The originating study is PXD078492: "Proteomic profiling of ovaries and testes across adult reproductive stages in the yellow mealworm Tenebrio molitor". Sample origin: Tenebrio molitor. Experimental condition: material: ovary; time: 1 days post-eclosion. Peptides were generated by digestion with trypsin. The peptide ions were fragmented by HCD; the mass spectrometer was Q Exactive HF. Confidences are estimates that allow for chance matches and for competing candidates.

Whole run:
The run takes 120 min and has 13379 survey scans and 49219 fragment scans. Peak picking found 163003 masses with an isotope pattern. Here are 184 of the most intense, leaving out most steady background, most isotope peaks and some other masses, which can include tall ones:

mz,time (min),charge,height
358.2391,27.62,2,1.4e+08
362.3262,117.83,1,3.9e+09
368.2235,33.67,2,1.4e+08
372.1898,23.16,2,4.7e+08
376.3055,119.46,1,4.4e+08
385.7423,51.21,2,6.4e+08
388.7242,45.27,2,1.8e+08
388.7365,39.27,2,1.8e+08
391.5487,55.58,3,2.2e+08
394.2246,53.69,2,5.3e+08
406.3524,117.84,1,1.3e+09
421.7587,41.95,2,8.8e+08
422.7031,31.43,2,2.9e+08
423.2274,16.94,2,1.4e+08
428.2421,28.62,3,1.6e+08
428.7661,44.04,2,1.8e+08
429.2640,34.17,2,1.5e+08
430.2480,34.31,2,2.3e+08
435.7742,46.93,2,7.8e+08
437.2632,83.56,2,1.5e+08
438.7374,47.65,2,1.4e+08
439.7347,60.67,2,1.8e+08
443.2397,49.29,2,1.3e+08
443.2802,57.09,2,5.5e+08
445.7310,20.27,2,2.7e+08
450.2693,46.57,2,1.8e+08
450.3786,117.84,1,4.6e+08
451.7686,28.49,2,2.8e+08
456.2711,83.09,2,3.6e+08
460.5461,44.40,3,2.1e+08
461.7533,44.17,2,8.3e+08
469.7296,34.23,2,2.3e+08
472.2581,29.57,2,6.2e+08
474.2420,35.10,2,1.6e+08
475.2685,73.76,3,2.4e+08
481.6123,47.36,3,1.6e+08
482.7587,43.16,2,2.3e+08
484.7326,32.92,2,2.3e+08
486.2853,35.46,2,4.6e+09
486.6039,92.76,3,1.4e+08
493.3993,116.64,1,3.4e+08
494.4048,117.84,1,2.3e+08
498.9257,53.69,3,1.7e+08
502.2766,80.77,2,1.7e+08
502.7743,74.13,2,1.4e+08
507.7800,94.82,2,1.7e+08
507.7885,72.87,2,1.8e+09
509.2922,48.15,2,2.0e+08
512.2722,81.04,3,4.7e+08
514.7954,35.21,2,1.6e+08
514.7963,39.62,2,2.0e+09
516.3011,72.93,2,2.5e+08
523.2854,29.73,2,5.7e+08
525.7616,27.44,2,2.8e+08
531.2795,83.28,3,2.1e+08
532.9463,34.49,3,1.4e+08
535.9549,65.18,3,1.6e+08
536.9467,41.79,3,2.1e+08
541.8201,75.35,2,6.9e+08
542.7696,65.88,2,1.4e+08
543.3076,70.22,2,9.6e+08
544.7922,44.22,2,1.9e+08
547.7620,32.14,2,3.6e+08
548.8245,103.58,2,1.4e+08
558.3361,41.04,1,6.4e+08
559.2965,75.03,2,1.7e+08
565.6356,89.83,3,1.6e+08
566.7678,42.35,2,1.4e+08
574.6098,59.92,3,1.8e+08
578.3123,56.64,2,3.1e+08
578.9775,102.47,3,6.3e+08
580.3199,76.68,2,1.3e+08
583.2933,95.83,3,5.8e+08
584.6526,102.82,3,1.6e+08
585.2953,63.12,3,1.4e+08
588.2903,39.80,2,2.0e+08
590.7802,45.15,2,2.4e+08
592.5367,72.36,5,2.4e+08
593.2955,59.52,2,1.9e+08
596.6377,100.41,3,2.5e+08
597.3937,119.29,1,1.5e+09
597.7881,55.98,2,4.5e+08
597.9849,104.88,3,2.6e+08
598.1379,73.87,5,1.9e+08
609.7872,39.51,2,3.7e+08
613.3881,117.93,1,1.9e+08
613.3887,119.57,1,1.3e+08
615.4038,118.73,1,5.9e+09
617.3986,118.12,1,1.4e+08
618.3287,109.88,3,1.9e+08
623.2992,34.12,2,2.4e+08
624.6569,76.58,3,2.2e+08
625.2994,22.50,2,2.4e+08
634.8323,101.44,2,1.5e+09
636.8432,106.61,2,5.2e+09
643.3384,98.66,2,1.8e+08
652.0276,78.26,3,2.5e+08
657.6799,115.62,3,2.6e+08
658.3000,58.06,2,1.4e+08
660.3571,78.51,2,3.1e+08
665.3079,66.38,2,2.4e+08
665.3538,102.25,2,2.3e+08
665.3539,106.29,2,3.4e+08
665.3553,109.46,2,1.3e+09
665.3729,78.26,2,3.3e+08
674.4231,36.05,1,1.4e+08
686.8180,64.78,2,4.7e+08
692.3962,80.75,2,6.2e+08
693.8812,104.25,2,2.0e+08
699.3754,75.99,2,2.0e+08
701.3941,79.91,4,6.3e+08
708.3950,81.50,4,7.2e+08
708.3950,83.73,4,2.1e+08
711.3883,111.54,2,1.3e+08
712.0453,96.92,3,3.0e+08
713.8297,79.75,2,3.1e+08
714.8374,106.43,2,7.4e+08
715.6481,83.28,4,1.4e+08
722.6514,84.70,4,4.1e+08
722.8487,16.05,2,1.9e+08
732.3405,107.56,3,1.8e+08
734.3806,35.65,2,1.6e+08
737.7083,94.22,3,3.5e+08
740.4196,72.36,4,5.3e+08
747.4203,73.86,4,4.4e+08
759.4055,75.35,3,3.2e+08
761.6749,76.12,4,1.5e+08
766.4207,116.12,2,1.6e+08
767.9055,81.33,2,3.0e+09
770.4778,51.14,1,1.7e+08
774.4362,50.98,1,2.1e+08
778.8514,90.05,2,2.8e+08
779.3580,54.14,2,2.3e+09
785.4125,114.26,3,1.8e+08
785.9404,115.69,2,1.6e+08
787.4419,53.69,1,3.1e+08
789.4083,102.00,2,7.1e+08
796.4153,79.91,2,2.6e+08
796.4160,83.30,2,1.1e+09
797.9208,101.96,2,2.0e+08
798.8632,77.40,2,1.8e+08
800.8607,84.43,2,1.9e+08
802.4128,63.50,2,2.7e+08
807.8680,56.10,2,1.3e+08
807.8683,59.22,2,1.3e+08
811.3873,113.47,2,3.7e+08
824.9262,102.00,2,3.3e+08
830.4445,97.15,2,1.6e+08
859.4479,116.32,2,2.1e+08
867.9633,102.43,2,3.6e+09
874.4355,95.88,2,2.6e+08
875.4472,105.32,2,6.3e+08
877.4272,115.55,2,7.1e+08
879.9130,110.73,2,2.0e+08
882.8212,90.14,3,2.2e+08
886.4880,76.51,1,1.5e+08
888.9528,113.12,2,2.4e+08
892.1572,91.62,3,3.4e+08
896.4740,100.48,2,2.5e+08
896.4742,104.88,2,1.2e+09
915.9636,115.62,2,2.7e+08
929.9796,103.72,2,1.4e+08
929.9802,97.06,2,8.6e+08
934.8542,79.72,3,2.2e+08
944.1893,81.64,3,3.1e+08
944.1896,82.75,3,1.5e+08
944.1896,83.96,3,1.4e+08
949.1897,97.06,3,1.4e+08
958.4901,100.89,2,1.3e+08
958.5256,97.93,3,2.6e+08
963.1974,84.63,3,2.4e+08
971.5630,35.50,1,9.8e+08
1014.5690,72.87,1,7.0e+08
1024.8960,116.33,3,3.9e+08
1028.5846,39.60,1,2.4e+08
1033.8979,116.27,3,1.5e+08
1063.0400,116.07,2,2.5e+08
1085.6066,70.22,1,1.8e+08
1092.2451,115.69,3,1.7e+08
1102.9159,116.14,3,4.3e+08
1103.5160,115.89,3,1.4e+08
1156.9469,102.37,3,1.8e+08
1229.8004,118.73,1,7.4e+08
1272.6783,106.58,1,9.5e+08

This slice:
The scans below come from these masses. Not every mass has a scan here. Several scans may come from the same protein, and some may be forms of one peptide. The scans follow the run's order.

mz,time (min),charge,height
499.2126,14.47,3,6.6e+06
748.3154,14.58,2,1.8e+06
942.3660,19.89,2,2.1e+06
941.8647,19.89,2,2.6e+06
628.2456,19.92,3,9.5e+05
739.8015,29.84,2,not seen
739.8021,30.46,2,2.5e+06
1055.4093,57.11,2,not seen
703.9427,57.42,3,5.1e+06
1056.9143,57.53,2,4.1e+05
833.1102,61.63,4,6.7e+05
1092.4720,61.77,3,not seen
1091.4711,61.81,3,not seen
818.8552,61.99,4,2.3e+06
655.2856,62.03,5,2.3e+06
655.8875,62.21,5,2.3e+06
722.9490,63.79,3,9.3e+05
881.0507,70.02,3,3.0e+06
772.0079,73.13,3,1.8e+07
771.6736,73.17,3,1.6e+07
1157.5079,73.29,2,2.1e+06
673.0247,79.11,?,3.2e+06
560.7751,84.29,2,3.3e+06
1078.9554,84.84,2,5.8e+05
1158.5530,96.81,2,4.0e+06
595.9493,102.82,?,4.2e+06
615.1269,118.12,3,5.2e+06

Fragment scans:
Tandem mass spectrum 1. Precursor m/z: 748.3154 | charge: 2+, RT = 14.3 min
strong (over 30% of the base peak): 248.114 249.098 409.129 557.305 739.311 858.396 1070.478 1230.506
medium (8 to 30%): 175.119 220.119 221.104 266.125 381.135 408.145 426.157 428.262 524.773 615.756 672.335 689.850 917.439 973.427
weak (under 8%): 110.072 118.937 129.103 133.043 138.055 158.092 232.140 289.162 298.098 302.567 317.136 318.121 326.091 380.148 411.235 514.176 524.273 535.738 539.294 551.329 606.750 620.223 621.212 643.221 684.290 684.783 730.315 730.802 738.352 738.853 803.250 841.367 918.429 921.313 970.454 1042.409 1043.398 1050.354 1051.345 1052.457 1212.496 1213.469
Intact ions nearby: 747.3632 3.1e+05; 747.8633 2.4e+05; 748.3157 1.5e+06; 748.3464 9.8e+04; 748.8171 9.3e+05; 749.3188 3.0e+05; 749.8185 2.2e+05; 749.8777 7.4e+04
Candidate peptides:
* QHC(cam)PDGEDEPVGR: 0.99
Interpreted peaks:
110.072: imm(H)
133.043: imm(C(cam))
158.092: y1-NH3
175.119: y1
232.140: y2
248.114: b2-H2O
249.098: b2-NH3
266.125: b2
298.098: internal-HC(cam)
408.145: b3-H2O
409.129: b3-NH3
411.235: y4-NH3
426.157: b3
428.262: y4
514.176: internal-PDGED
535.738: y10++
539.294: y5-H2O
557.305: y5
606.750: y11-H2O++
615.756: y11++
620.223: b5-H2O
621.212: b5-NH3
643.221: internal-PDGEDE
672.335: y6
684.290: y12++
739.311: precursor-H2O++
841.367: y8-NH3
858.396: y8
921.313: b8-H2O
973.427: y9
1050.354: b9-H2O
1051.345: b9-NH3
1052.457: y10-H2O
1070.478: y10
1212.496: y11-H2O
1230.506: y11

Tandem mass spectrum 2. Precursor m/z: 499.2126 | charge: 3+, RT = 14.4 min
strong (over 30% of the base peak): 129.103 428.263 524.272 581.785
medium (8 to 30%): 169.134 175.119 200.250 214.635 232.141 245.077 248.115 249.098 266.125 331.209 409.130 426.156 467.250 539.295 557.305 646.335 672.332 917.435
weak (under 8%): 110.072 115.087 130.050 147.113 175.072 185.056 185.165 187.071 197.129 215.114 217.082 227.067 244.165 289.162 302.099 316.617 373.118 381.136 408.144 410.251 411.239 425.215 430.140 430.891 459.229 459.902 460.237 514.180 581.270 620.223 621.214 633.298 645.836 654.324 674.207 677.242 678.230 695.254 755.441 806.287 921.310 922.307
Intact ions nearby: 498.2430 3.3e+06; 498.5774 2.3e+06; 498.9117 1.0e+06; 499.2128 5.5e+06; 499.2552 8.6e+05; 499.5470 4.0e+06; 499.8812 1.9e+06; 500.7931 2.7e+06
The same neutral mass as scan 1, at another charge and at about the same time. Shared peaks include that scan's b2, b3, y1, y2, y4, y5 and y6.
Candidate peptides:
* QHC(cam)PDGEDEPVGR: 0.99
Interpreted peaks:
110.072: imm(H)
169.134: internal-PV-CO
175.119: y1
187.071: internal-GE
197.129: internal-PV
214.635: y4++
215.114: y2-NH3
217.082: internal-ED-CO
227.067: internal-ED-H2O
232.141: y2
245.077: internal-ED
248.115: b2-H2O
249.098: b2-NH3
266.125: b2
302.099: internal-DGE
331.209: y3
373.118: internal-C(cam)PD
408.144: b3-H2O
409.130: b3-NH3
410.251: y4-H2O
411.239: y4-NH3
426.156: b3
428.263: y4
430.140: internal-C(cam)PDG
514.180: internal-PDGED
539.295: y5-H2O
557.305: y5
620.223: b5-H2O
621.214: b5-NH3
654.324: y6-H2O
672.332: y6
677.242: b6-H2O
678.230: b6-NH3
695.254: b6
806.287: b7-H2O
921.310: b8-H2O
922.307: b8-NH3

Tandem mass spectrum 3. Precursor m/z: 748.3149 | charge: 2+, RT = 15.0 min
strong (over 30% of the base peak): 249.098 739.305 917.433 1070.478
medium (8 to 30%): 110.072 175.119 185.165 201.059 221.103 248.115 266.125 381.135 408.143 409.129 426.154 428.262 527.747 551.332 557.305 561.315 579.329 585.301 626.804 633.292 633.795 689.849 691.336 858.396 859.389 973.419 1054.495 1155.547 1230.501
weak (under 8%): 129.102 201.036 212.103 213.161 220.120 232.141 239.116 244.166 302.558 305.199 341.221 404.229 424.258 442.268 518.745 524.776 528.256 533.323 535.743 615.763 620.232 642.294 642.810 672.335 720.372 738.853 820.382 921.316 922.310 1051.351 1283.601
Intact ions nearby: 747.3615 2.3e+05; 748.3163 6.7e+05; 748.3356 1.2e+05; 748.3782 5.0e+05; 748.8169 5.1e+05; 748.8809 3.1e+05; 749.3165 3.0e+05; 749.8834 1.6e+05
The same neutral mass as scan 2, at another charge. Recurring here: that scan's b2, b3, y1, y2, y4, y5 and y6.
Candidate peptides:
* QHC(cam)PDGEDEPVGR: 0.99
Interpreted peaks:
110.072: imm(H)
175.119: y1
232.141: y2
248.115: b2-H2O
249.098: b2-NH3
266.125: b2
408.143: b3-H2O
409.129: b3-NH3
426.154: b3
428.262: y4
535.743: y10++
557.305: y5
615.763: y11++
620.232: b5-H2O
672.335: y6
739.305: precursor-H2O++
858.396: y8
921.316: b8-H2O
922.310: b8-NH3
973.419: y9
1051.351: b9-NH3
1070.478: y10
1230.501: y11
Probably co-isolated: LVQTHPESAEQTR (2+, m/z 748.38): b2 213.161, b3 341.221, b4 442.268, b5 579.329, y6 691.336, y7 820.382, y8 917.433, y9 1054.495, y10 1155.547, y11 1283.601

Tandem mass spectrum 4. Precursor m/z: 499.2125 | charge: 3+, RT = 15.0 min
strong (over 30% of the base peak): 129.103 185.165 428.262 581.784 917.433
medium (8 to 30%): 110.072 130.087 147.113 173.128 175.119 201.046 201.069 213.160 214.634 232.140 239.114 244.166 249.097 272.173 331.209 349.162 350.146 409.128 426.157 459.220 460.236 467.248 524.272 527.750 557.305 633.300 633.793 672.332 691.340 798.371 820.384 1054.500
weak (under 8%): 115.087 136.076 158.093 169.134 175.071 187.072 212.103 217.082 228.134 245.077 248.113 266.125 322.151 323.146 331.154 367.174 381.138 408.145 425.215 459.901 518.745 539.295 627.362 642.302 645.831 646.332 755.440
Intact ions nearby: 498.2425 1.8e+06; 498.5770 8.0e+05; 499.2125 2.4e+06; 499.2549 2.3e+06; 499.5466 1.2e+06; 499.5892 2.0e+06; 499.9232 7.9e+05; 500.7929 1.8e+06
The same precursor as scan 2. The peaks in common include that scan's b3, y1, y2, y3, y4, y4++, y5 and y6.
Candidate peptides:
* QHC(cam)PDGEDEPVGR: 0.99
Interpreted peaks:
110.072: imm(H)
158.093: y1-NH3
175.119: y1
214.634: y4++
232.140: y2
248.113: b2-H2O
249.097: b2-NH3
266.125: b2
331.209: y3
408.145: b3-H2O
409.128: b3-NH3
426.157: b3
428.262: y4
539.295: y5-H2O
557.305: y5
672.332: y6
Probably co-isolated: LVQTHPESAEQTR (3+, m/z 499.25): b2 213.160, y6 691.340, y7 820.384, y8 917.433, y9 1054.500

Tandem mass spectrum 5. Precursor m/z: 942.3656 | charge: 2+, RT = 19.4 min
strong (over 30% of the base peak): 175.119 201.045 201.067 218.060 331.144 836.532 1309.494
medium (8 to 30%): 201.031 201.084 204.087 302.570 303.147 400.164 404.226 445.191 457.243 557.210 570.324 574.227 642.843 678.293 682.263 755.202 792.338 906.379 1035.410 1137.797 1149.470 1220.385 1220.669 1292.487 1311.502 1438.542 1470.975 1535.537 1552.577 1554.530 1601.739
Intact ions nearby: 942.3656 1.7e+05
Candidate peptides:
* C(cam)GINEC(cam)NENNGGC(cam)TQR selected as M+1: 0.99
Interpreted peaks:
175.119: y1
218.060: b2
303.147: a3
331.144: b3
404.226: y3
445.191: b4
557.210: b5-NH3
574.227: b5
678.293: y6
792.338: y7
906.379: y8
1035.410: y9
1149.470: y10
1292.487: y11-NH3
1309.494: y11
1438.542: y12
1535.537: y13-NH3
1552.577: y13

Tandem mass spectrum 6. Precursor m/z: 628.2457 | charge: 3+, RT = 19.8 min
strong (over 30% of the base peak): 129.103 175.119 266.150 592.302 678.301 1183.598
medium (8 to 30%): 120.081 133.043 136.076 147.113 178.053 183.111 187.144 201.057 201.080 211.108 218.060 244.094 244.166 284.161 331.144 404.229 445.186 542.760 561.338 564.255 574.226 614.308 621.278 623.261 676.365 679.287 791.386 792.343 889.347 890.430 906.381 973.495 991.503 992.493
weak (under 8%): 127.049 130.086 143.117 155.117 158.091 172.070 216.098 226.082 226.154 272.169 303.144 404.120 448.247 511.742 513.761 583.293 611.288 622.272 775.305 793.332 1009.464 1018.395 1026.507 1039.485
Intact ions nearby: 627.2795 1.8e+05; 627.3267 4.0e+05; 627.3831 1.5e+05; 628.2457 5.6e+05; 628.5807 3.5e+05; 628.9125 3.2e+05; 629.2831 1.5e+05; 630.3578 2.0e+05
Candidate peptides:
* C(cam)GINEC(cam)NENNGGC(cam)TQR: 0.99
Interpreted peaks:
133.043: a1
158.091: y1-NH3
175.119: y1
218.060: b2
303.144: a3
331.144: b3
404.229: y3
445.186: b4
564.255: y4
574.226: b5
621.278: y5
678.301: y6
792.343: y7
906.381: y8
1018.395: y9-NH3

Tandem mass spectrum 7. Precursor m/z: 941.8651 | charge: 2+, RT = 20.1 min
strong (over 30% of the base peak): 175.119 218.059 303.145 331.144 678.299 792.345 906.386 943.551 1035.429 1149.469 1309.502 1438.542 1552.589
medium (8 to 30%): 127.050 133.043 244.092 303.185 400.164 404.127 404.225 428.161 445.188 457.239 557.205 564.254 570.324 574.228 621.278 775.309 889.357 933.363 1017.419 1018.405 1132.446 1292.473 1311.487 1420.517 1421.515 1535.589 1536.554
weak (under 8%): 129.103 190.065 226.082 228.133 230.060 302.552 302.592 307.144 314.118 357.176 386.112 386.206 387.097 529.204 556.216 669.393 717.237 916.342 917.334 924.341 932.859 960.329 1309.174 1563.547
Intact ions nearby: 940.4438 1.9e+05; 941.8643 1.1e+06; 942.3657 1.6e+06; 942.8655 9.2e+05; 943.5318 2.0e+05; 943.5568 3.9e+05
The same neutral mass as scan 6, at another charge and at about the same time. Shared peaks include scan 6's b5, y1, y3, y4, y5, y6, y7 and y8.
Candidate peptides:
* C(cam)GINEC(cam)NENNGGC(cam)TQR: 0.99
Interpreted peaks:
133.043: a1
175.119: y1
190.065: a2
218.059: b2
226.082: internal-NE-H2O
228.133: internal-IN
244.092: internal-NE
303.145: a3
331.144: b3
357.176: internal-INE
386.112: internal-NEC(cam)-H2O
404.127: internal-NEC(cam)
404.225: y3
428.161: b4-NH3
445.188: b4
556.216: b5-H2O
557.205: b5-NH3
564.254: y4
574.228: b5
621.278: y5
678.299: y6
717.237: b6-NH3
775.309: y7-NH3
792.345: y7
889.357: y8-NH3
906.386: y8
932.859: precursor-H2O++
1017.419: y9-H2O
1018.405: y9-NH3
1035.429: y9
1132.446: y10-NH3
1149.469: y10
1292.473: y11-NH3
1309.502: y11
1421.515: y12-NH3
1438.542: y12
1552.589: y13

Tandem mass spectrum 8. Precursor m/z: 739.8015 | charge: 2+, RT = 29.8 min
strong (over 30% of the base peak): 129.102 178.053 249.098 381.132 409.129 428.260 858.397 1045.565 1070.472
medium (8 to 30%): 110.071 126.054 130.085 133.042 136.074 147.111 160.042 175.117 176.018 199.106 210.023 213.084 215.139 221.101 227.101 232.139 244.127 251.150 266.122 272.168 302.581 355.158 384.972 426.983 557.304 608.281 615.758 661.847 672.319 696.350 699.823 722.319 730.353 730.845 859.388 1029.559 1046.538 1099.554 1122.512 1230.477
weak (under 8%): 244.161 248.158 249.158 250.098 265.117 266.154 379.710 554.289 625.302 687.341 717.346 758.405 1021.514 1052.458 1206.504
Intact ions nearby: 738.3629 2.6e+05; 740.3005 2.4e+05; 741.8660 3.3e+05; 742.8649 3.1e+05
Compared with scan 3, the neutral mass is about 17.03 Da lighter. Recurring here: scan 3's y1, y2, y4, y5, y6, y8, y10 and y11++. Moved by the same mass: scan 3's b2 to 249.098, b3 to 409.129.
Candidate peptides:
* (pyro)-QHC(cam)PDGEDEPVGR: 0.99
Interpreted peaks:
110.071: imm(H)
133.042: imm(C(cam))
175.117: y1
199.106: internal-EP-CO
213.084: internal-PD
221.101: a2
227.101: internal-EP
232.139: y2
249.098: b2
381.132: a3
409.129: b3
428.260: y4
557.304: y5
615.758: y11++
672.319: y6
858.397: y8
1052.458: y10-H2O
1070.472: y10

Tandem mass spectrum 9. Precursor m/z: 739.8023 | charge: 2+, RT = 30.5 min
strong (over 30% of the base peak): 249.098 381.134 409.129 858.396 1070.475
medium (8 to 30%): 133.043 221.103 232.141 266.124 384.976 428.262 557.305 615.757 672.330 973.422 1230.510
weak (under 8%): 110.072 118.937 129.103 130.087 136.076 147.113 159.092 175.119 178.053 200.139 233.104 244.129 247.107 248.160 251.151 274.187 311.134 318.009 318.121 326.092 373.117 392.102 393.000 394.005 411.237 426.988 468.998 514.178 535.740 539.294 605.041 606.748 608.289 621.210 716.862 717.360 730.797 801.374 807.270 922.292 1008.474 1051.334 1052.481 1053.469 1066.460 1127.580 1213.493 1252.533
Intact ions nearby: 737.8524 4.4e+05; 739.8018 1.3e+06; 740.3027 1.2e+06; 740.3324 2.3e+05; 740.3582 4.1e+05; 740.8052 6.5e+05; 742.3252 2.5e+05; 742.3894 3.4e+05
Same precursor as scan 8. Shared peaks include that scan's y1, y2, y4, y5, y6, y8, y10 and y11++.
Candidate peptides:
* (pyro)-QHC(cam)PDGEDEPVGR: 0.99
Interpreted peaks:
110.072: imm(H)
133.043: imm(C(cam))
175.119: y1
221.103: a2
232.141: y2
249.098: b2
373.117: internal-C(cam)PD
381.134: a3
392.102: b3-NH3
409.129: b3
411.237: y4-NH3
428.262: y4
514.178: internal-PDGED
535.740: y10++
539.294: y5-H2O
557.305: y5
606.748: y11-H2O++
615.757: y11++
621.210: b5
672.330: y6
730.797: precursor-H2O++
801.374: y7
807.270: b7
858.396: y8
922.292: b8
973.422: y9
1051.334: b9
1070.475: y10
1230.510: y11

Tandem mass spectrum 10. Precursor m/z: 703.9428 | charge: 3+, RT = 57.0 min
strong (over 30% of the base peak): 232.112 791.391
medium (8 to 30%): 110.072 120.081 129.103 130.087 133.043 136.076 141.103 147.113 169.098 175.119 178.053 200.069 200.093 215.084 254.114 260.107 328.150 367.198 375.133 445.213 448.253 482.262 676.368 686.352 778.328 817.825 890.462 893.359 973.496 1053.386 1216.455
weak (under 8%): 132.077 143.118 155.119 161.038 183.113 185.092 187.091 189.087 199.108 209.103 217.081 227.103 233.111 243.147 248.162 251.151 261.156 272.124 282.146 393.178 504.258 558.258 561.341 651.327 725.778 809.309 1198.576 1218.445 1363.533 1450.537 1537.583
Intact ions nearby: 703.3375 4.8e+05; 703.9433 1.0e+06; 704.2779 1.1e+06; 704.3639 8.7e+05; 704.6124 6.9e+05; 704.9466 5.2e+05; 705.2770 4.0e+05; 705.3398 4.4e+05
Candidate peptides:
* C(cam)VDTPSSFYC(cam)DC(cam)NHGYK: 0.99
Interpreted peaks:
110.072: imm(H)
120.081: imm(F)
129.103: y1-H2O
130.087: y1-NH3
133.043: a1
136.076: imm(Y)
147.113: y1
185.092: internal-PS
189.087: internal-DT-CO
199.108: internal-TP
217.081: internal-DT
232.112: a2
254.114: internal-PSS-H2O
260.107: b2
272.124: internal-PSS
367.198: y3
375.133: b3
504.258: y4
725.778: y11++
778.328: y6
809.309: y13-NH3++
817.825: y13++
893.359: y7
1053.386: y8
1216.455: y9
1363.533: y10
1450.537: y11
1537.583: y12

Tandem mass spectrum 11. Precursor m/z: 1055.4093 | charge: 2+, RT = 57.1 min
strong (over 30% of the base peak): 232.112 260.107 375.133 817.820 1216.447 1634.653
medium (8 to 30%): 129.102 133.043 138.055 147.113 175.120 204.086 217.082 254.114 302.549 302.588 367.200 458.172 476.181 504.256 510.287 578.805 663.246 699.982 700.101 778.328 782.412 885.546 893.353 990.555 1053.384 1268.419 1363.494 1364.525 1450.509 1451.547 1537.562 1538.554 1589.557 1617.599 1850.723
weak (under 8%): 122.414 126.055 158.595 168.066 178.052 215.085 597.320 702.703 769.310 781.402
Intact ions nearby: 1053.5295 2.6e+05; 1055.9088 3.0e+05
The same neutral mass as scan 10, in a different charge state and at about the same time. Shared peaks include that scan's y3, y4, y6, y7, y8, y9, y12 and y13++.
Candidate peptides:
* C(cam)VDTPSSFYC(cam)DC(cam)NHGYK: 0.99
Interpreted peaks:
129.102: y1-H2O
133.043: a1
147.113: y1
217.082: internal-DT
232.112: a2
260.107: b2
367.200: y3
375.133: b3
458.172: b4-H2O
476.181: b4
504.256: y4
778.328: y6
817.820: y13++
893.353: y7
1053.384: y8
1216.447: y9
1363.494: y10
1537.562: y12
1538.554: y12 iso1
1589.557: b13-NH3
1617.599: y13-NH3
1634.653: y13
1850.723: y15

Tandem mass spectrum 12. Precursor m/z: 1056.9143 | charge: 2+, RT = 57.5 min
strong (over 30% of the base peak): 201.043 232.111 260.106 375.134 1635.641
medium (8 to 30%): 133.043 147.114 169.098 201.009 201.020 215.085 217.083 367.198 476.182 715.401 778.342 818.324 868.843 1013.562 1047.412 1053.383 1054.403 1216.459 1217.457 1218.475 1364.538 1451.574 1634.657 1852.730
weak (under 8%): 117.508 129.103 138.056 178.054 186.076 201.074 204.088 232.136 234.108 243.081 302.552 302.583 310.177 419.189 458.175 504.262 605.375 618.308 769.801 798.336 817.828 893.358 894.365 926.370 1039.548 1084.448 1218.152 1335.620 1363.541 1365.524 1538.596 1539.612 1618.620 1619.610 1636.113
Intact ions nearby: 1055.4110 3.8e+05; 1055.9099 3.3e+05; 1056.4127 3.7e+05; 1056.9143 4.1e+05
Candidate peptides:
* C(cam)VDTPSSFYC(cam)DC(cam)NHGYK selected as M+3: 0.99
Interpreted peaks:
129.103: y1-H2O
133.043: a1
147.114: y1
217.083: internal-DT
232.111: a2
260.106: b2
310.177: y2
367.198: y3
375.134: b3
458.175: b4-H2O
476.182: b4
504.262: y4
618.308: y5
778.342: y6
817.828: y13++
818.324: y13++ iso1
893.358: y7
894.365: b8
1053.383: y8
1216.459: y9
1217.457: b10
1363.541: y10
1364.538: y10 iso1
1634.657: y13

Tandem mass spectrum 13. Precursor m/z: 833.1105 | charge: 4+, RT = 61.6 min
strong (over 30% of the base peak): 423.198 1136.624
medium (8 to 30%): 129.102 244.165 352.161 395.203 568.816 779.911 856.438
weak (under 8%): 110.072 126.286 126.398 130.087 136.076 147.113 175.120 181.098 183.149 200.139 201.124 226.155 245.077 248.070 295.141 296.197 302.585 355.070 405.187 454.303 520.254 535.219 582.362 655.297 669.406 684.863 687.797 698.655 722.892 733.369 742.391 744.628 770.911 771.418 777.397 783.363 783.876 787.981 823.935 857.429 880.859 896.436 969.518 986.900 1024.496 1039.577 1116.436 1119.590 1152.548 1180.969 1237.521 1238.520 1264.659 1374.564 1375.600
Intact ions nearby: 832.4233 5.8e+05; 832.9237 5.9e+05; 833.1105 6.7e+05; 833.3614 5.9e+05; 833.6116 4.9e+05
Candidate peptides:
* SC(cam)IAGH(cam)LHC(cam)SGHPEC(cam)PDGSDELNC(cam)GAPIPK: 0.15
* SC(cam)IAGHLH(cam)C(cam)SGHPEC(cam)PDGSDELNC(cam)GAPIPK: 0.15
The doubt is over which residue is modified.
Interpreted peaks, assuming the first:
110.072: imm(H)
129.102: y1-H2O
130.087: y1-NH3
147.113: y1
226.155: y2-H2O
244.165: y2
248.070: b2
454.303: y4
582.362: y6
687.797: b12++
742.391: y7
744.628: b20+++
856.438: y8
880.859: b15++
969.518: y9
986.900: b17++
1116.436: b20++
1180.969: b21++
1237.521: b11
1238.520: b11 iso1
1374.564: b12

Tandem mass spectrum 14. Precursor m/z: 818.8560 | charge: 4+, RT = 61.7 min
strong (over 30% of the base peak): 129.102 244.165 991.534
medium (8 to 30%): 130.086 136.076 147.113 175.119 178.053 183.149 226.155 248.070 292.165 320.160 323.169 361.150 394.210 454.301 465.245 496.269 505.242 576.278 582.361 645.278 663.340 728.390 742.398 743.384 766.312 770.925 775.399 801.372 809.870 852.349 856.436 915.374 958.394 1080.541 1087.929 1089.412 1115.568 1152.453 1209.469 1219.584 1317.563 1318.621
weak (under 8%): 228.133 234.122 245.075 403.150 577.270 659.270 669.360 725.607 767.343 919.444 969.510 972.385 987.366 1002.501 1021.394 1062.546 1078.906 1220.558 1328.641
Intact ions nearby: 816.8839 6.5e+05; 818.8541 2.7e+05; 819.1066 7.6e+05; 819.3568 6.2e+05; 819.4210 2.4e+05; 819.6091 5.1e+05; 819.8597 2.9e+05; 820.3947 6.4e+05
Candidate peptides:
* SC(cam)IAGHLHC(cam)SGHPEC(cam)PDGSDELNC(cam)GAPIPK: 0.90
Interpreted peaks:
129.102: y1-H2O
130.086: y1-NH3
147.113: y1
226.155: y2-H2O
244.165: y2
248.070: b2
361.150: b3
454.301: y4
582.361: y6
659.270: b12++
725.607: b20+++
742.398: y7
852.349: b15++
856.436: y8
958.394: b17++
969.510: y9
1021.394: b19-H2O++
1078.906: b20-H2O++
1080.541: y10-H2O
1087.929: b20++
1152.453: b21++
1317.563: b12

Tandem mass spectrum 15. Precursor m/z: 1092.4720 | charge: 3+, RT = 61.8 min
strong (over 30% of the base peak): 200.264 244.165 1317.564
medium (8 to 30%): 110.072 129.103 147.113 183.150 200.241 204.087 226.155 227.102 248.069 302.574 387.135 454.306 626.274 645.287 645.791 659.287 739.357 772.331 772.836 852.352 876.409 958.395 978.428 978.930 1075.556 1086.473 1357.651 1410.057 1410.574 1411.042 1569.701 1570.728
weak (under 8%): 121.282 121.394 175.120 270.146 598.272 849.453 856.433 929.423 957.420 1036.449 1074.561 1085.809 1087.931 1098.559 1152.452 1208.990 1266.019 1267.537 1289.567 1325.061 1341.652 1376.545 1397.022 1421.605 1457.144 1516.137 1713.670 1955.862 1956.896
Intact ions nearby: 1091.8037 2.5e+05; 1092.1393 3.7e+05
Candidate peptides:
* SC(cam)IAGHLHC(cam)SGHPEC(cam)PDGSDELNC(cam)GAPIPK selected as M+3: 0.99
Interpreted peaks:
110.072: imm(H)
129.103: y1-H2O
147.113: y1
226.155: y2-H2O
227.102: internal-PE
244.165: y2
248.069: b2
387.135: internal-PEC(cam)
454.306: y4
626.274: b6
659.287: b12++
739.357: b7
772.331: b14++
772.836: b14++ iso1
852.352: b15++
856.433: y8
876.409: b8
958.395: b17++
978.428: y18++
978.930: y18++ iso1
1036.449: b9
1085.809: precursor-NH3+++
1087.931: b20++
1098.559: y10
1152.452: b21++
1208.990: b22++
1266.019: b23++
1267.537: y23++
1289.567: a12
1317.564: b12
1357.651: y13
1410.057: b26++
1569.701: y15
1955.862: y18

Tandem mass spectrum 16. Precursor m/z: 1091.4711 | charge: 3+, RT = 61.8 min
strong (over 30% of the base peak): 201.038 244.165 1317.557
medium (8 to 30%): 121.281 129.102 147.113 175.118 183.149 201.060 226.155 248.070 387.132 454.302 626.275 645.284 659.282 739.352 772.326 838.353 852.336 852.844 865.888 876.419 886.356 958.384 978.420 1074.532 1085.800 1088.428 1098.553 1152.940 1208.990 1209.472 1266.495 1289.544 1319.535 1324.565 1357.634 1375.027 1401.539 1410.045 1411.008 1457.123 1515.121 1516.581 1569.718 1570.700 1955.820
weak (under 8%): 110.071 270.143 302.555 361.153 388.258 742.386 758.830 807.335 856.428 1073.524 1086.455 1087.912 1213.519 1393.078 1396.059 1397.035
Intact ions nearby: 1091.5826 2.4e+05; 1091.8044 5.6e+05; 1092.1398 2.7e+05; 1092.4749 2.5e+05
Same neutral mass as scan 14, in a different charge state and at about the same time. Recurring here: that scan's b15++, b17++, b20++, y1, y2, y4, y7 and y8.
Candidate peptides:
* SC(cam)IAGHLHC(cam)SGHPEC(cam)PDGSDELNC(cam)GAPIPK: 0.99
Interpreted peaks:
110.071: imm(H)
129.102: y1-H2O
147.113: y1
226.155: y2-H2O
244.165: y2
248.070: b2
361.153: b3
387.132: internal-PEC(cam)
454.302: y4
626.275: b6
659.282: b12++
739.352: b7
742.386: y7
772.326: b14++
852.336: b15++
852.844: b15++ iso1
856.428: y8
876.419: b8
958.384: b17++
978.420: y18++
1085.800: precursor-NH3+++
1087.912: b20++
1098.553: y10
1208.990: b22++
1317.557: b12
1357.634: y13
1401.539: b26-NH3++
1410.045: b26++
1515.121: b28++
1569.718: y15
1955.820: y18

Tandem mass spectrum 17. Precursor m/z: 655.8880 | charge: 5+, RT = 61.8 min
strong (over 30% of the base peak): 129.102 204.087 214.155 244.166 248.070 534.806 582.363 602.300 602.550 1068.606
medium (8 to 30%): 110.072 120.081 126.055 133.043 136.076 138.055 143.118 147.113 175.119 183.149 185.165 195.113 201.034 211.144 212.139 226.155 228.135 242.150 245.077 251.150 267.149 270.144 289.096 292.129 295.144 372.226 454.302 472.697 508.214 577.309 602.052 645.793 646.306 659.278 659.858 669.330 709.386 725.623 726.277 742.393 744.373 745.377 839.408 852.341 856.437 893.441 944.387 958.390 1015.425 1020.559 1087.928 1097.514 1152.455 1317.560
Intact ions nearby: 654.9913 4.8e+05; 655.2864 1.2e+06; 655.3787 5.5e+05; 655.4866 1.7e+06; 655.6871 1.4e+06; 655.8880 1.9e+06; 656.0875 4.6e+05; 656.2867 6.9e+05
Candidate peptides:
* SC(cam)IAGHLHC(cam)SGHPEC(cam)PDGSDELNC(cam)GAPIPK selected as M+3: 0.90
Interpreted peaks:
110.072: imm(H)
129.102: y1-H2O
133.043: imm(C(cam))
147.113: y1
226.155: y2-H2O
242.150: internal-IAG
244.166: y2
248.070: b2
289.096: internal-C(cam)GA
454.302: y4
582.363: y6
659.278: b12++
725.623: b20+++
742.393: y7
839.408: y8-NH3
852.341: b15++
856.437: y8
958.390: b17++
1087.928: b20++
1152.455: b21++
1317.560: b12

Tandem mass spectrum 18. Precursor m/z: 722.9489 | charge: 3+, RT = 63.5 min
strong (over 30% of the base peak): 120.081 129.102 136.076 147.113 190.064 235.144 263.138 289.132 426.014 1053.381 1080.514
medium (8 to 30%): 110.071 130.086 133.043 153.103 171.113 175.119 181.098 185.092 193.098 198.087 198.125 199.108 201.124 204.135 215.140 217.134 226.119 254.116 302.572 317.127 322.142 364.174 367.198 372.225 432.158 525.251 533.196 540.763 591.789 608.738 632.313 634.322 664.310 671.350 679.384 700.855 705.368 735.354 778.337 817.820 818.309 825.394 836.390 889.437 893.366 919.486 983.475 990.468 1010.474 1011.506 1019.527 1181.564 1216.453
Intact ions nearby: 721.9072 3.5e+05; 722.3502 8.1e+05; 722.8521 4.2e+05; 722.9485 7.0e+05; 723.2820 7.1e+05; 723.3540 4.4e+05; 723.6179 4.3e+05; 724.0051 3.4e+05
Against scan 10, this peptide measures about 57.02 Da heavier. The peaks in common include that scan's y1, y3, y6, y7, y8, y9 and y13++. Shifted by that mass: that scan's b2 to 317.127, b3 to 432.158.
Candidate peptides:
* (cam)-C(cam)VDTPSSFYC(cam)DC(cam)NHGYK: 0.70
Interpreted peaks:
110.071: imm(H)
120.081: imm(F)
129.102: y1-H2O
130.086: y1-NH3
133.043: imm(C(cam))
136.076: imm(Y)
147.113: y1
190.064: a1
289.132: a2
317.127: b2
322.142: internal-SSF
367.198: y3
432.158: b3
533.196: b4
608.738: y9++
778.337: y6
817.820: y13++
893.366: y7
1053.381: y8
1216.453: y9

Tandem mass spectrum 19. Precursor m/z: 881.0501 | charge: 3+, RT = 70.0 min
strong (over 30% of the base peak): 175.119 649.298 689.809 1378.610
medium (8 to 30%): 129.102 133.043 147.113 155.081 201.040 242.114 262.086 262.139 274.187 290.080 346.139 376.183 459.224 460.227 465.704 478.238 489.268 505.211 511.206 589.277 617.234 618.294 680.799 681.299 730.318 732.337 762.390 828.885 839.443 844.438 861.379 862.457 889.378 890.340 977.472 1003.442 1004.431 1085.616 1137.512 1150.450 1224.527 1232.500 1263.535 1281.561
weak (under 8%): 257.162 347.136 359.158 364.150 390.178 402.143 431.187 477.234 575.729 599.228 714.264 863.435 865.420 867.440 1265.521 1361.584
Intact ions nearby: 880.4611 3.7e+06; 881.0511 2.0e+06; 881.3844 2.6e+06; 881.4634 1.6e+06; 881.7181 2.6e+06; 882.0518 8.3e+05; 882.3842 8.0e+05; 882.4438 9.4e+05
Candidate peptides:
* TC(cam)KDINEC(cam)EIPGSC(cam)SQIC(cam)INDK: 0.99
Interpreted peaks:
129.102: y1-H2O
133.043: imm(C(cam))
147.113: y1
155.081: internal-PG
242.114: internal-PGS
262.086: b2
262.139: y2
290.080: internal-EC(cam)
359.158: y3-NH3
376.183: y3
390.178: b3
402.143: internal-PGSC(cam)
431.187: b7++
489.268: y4
505.211: b4
511.206: b8++
575.729: b9++
617.234: internal-PGSC(cam)SQ
618.294: b5
649.298: y5
680.799: b11++
681.299: y12-NH3++
689.809: y12++
732.337: b6
762.390: y6
861.379: b7
977.472: y8
1137.512: y9
1150.450: b9
1224.527: y10
1263.535: b10
1281.561: y11
1361.584: y12-NH3
1378.610: y12

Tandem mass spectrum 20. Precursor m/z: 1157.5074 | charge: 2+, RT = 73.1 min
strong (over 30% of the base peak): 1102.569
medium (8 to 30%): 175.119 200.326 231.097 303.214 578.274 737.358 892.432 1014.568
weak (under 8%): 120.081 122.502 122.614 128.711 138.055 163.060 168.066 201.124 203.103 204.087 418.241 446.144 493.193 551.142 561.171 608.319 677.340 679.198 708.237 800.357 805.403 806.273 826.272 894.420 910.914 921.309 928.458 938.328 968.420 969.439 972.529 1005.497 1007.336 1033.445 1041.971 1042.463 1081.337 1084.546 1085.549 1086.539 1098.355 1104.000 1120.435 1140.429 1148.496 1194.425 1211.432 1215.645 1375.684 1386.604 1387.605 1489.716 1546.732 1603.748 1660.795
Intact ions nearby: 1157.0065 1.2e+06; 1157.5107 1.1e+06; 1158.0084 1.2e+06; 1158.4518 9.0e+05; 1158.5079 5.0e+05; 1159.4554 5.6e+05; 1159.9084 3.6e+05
Candidate peptides:
* TEFDC(cam)GGGNC(cam)IPLSQVC(cam)DKR selected as M+1: 0.99
Interpreted peaks:
120.081: imm(F)
175.119: y1
201.124: internal-LS
203.103: a2
231.097: b2
303.214: y2
418.241: y3
493.193: b4
578.274: y4
608.319: y10++
677.340: y5
805.403: y6
806.273: b8-H2O
892.432: y7
910.914: y16++
921.309: b9-NH3
938.328: b9
968.420: y17++
1005.497: y8
1033.445: y18-NH3++
1041.971: y18++
1081.337: b10-NH3
1084.546: y9-H2O
1085.549: y9-NH3
1098.355: b10
1102.569: y9
1148.496: precursor-NH3++
1194.425: b11-NH3
1211.432: b11
1215.645: y10
1375.684: y11
1489.716: y12
1546.732: y13
1603.748: y14
1660.795: y15

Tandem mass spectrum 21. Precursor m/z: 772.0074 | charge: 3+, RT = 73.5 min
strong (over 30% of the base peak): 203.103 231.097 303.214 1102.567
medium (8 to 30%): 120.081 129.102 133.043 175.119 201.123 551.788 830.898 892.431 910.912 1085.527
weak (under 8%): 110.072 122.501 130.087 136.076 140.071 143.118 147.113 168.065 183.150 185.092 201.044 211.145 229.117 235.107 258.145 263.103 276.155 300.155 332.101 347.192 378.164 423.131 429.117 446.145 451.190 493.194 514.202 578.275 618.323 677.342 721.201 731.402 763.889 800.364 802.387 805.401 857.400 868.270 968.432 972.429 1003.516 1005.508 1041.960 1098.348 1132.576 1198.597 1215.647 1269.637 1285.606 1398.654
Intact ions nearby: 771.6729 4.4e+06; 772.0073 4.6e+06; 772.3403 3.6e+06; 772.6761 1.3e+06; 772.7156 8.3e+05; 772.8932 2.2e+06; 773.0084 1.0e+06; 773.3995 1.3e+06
Candidate peptides:
* TEFDC(cam)GGGNC(cam)IPLSQVC(cam)DKR selected as M+1: 0.99
Interpreted peaks:
120.081: imm(F)
133.043: imm(C(cam))
175.119: y1
183.150: internal-IP-CO
201.123: internal-LS
203.103: a2
211.145: internal-IP
231.097: b2
235.107: internal-FD-CO
263.103: internal-FD
303.214: y2
332.101: internal-GNC(cam)
378.164: b3
423.131: internal-FDC(cam)
493.194: b4
551.788: y9++
578.275: y4
677.342: y5
802.387: y14++
805.401: y6
830.898: y15++
892.431: y7
910.912: y16++
968.432: y17++
1005.508: y8
1041.960: y18++
1085.527: y9-NH3
1098.348: b10
1102.567: y9
1215.647: y10

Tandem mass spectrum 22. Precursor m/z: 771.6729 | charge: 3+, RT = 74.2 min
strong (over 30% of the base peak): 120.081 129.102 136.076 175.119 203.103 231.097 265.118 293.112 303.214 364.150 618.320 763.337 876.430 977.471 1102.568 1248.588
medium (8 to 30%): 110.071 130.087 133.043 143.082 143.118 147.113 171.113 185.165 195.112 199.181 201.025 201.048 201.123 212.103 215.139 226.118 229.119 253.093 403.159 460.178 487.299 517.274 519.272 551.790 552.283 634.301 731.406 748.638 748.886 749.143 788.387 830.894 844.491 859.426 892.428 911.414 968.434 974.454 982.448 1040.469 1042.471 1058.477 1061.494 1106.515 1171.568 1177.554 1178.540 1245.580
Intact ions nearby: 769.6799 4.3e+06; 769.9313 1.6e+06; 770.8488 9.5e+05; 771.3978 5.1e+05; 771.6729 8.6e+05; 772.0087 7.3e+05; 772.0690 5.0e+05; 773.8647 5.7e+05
Candidate peptides:
* TEFDC(cam)GGGNC(cam)IPLSQVC(cam)DKR: 0.90
Interpreted peaks:
120.081: imm(F)
133.043: imm(C(cam))
175.119: y1
203.103: a2
231.097: b2
303.214: y2
551.790: y9++
830.894: y15++
892.428: y7
968.434: y17++
1102.568: y9

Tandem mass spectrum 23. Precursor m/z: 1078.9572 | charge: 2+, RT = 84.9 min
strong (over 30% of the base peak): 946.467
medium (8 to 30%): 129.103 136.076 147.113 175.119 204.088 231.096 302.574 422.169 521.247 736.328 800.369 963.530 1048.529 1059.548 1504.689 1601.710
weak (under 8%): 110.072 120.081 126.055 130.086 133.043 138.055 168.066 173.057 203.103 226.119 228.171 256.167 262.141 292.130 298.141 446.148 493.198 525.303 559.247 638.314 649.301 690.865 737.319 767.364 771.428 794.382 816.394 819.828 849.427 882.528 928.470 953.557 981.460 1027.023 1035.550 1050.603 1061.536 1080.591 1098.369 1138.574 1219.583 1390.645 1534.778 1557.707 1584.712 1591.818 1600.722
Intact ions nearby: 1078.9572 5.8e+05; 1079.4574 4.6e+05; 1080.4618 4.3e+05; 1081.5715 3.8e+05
Compared with scan 22, this peptide measures about 156.10 Da lighter. Shared peaks include scan 22's b2. Shifted by that mass: scan 22's y2 to 147.113 (y1 here), y7 to 736.328 (y6 here), y9 to 946.467 (y8 here).
Candidate peptides:
* TEFDC(cam)GGGNC(cam)IPLSQVC(cam)DK: 0.99
Interpreted peaks:
120.081: imm(F)
129.103: y1-H2O
130.086: y1-NH3
133.043: imm(C(cam))
147.113: y1
203.103: a2
231.096: b2
262.141: y2
422.169: y3
493.198: b4
521.247: y4
525.303: internal-PLSQV
649.301: y5
736.328: y6
849.427: y7
928.470: y8-H2O
946.467: y8
1059.548: y9
1098.369: b10
1219.583: y10
1390.645: y12
1504.689: y14

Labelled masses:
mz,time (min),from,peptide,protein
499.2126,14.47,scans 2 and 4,QHC(cam)PDGEDEPVGR,PH domain-containing protein (A0A8J6HR49)
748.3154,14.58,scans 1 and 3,QHC(cam)PDGEDEPVGR,PH domain-containing protein (A0A8J6HR49)
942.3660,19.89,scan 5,C(cam)GINEC(cam)NENNGGC(cam)TQR selected as M+1,PH domain-containing protein (A0A8J6HR49)
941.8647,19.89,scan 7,C(cam)GINEC(cam)NENNGGC(cam)TQR,PH domain-containing protein (A0A8J6HR49)
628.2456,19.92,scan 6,C(cam)GINEC(cam)NENNGGC(cam)TQR,PH domain-containing protein (A0A8J6HR49)
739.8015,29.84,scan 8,(pyro)-QHC(cam)PDGEDEPVGR,PH domain-containing protein (A0A8J6HR49)
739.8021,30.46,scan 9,(pyro)-QHC(cam)PDGEDEPVGR,PH domain-containing protein (A0A8J6HR49)
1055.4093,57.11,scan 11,C(cam)VDTPSSFYC(cam)DC(cam)NHGYK,PH domain-containing protein (A0A8J6HR49)
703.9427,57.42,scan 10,C(cam)VDTPSSFYC(cam)DC(cam)NHGYK,PH domain-containing protein (A0A8J6HR49)
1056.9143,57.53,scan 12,C(cam)VDTPSSFYC(cam)DC(cam)NHGYK selected as M+3,PH domain-containing protein (A0A8J6HR49)
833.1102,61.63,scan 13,SC(cam)IAGH(cam)LHC(cam)SGHPEC(cam)PDGSDELNC(cam)GAPIPK (only a guess),"PH domain-containing protein (A0A8J6HR49), if the peptide is right"
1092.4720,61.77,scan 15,SC(cam)IAGHLHC(cam)SGHPEC(cam)PDGSDELNC(cam)GAPIPK selected as M+3,PH domain-containing protein (A0A8J6HR49)
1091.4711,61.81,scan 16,SC(cam)IAGHLHC(cam)SGHPEC(cam)PDGSDELNC(cam)GAPIPK,PH domain-containing protein (A0A8J6HR49)
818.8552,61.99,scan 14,SC(cam)IAGHLHC(cam)SGHPEC(cam)PDGSDELNC(cam)GAPIPK,PH domain-containing protein (A0A8J6HR49)
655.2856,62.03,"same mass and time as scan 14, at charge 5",SC(cam)IAGHLHC(cam)SGHPEC(cam)PDGSDELNC(cam)GAPIPK,PH domain-containing protein (A0A8J6HR49)
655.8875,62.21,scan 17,SC(cam)IAGHLHC(cam)SGHPEC(cam)PDGSDELNC(cam)GAPIPK selected as M+3,PH domain-containing protein (A0A8J6HR49)
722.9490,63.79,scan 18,(cam)-C(cam)VDTPSSFYC(cam)DC(cam)NHGYK (uncertain),"PH domain-containing protein (A0A8J6HR49), if the peptide is right"
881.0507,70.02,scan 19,TC(cam)KDINEC(cam)EIPGSC(cam)SQIC(cam)INDK,PH domain-containing protein (A0A8J6HR49)
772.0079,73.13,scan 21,TEFDC(cam)GGGNC(cam)IPLSQVC(cam)DKR selected as M+1,PH domain-containing protein (A0A8J6HR49)
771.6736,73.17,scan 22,TEFDC(cam)GGGNC(cam)IPLSQVC(cam)DKR,PH domain-containing protein (A0A8J6HR49)
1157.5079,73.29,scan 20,TEFDC(cam)GGGNC(cam)IPLSQVC(cam)DKR selected as M+1,PH domain-containing protein (A0A8J6HR49)
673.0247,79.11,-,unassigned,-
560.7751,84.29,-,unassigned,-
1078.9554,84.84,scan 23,TEFDC(cam)GGGNC(cam)IPLSQVC(cam)DK,PH domain-containing protein (A0A8J6HR49)
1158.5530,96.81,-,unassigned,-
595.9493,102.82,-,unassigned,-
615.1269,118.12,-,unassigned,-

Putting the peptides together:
- Scans 1, 2, 3, 4, 5, 6, 7, 8, 9, 10, 11, 12, 14, 15, 16, 17, 19, 20, 21, 22 and 23: 7 peptides of PH domain-containing protein (GEV33_004640, A0A8J6HR49). These scans cover residues 246-275, 280-345 and 351-372 of its 995 residues. Scans 13 and 18 may belong here too.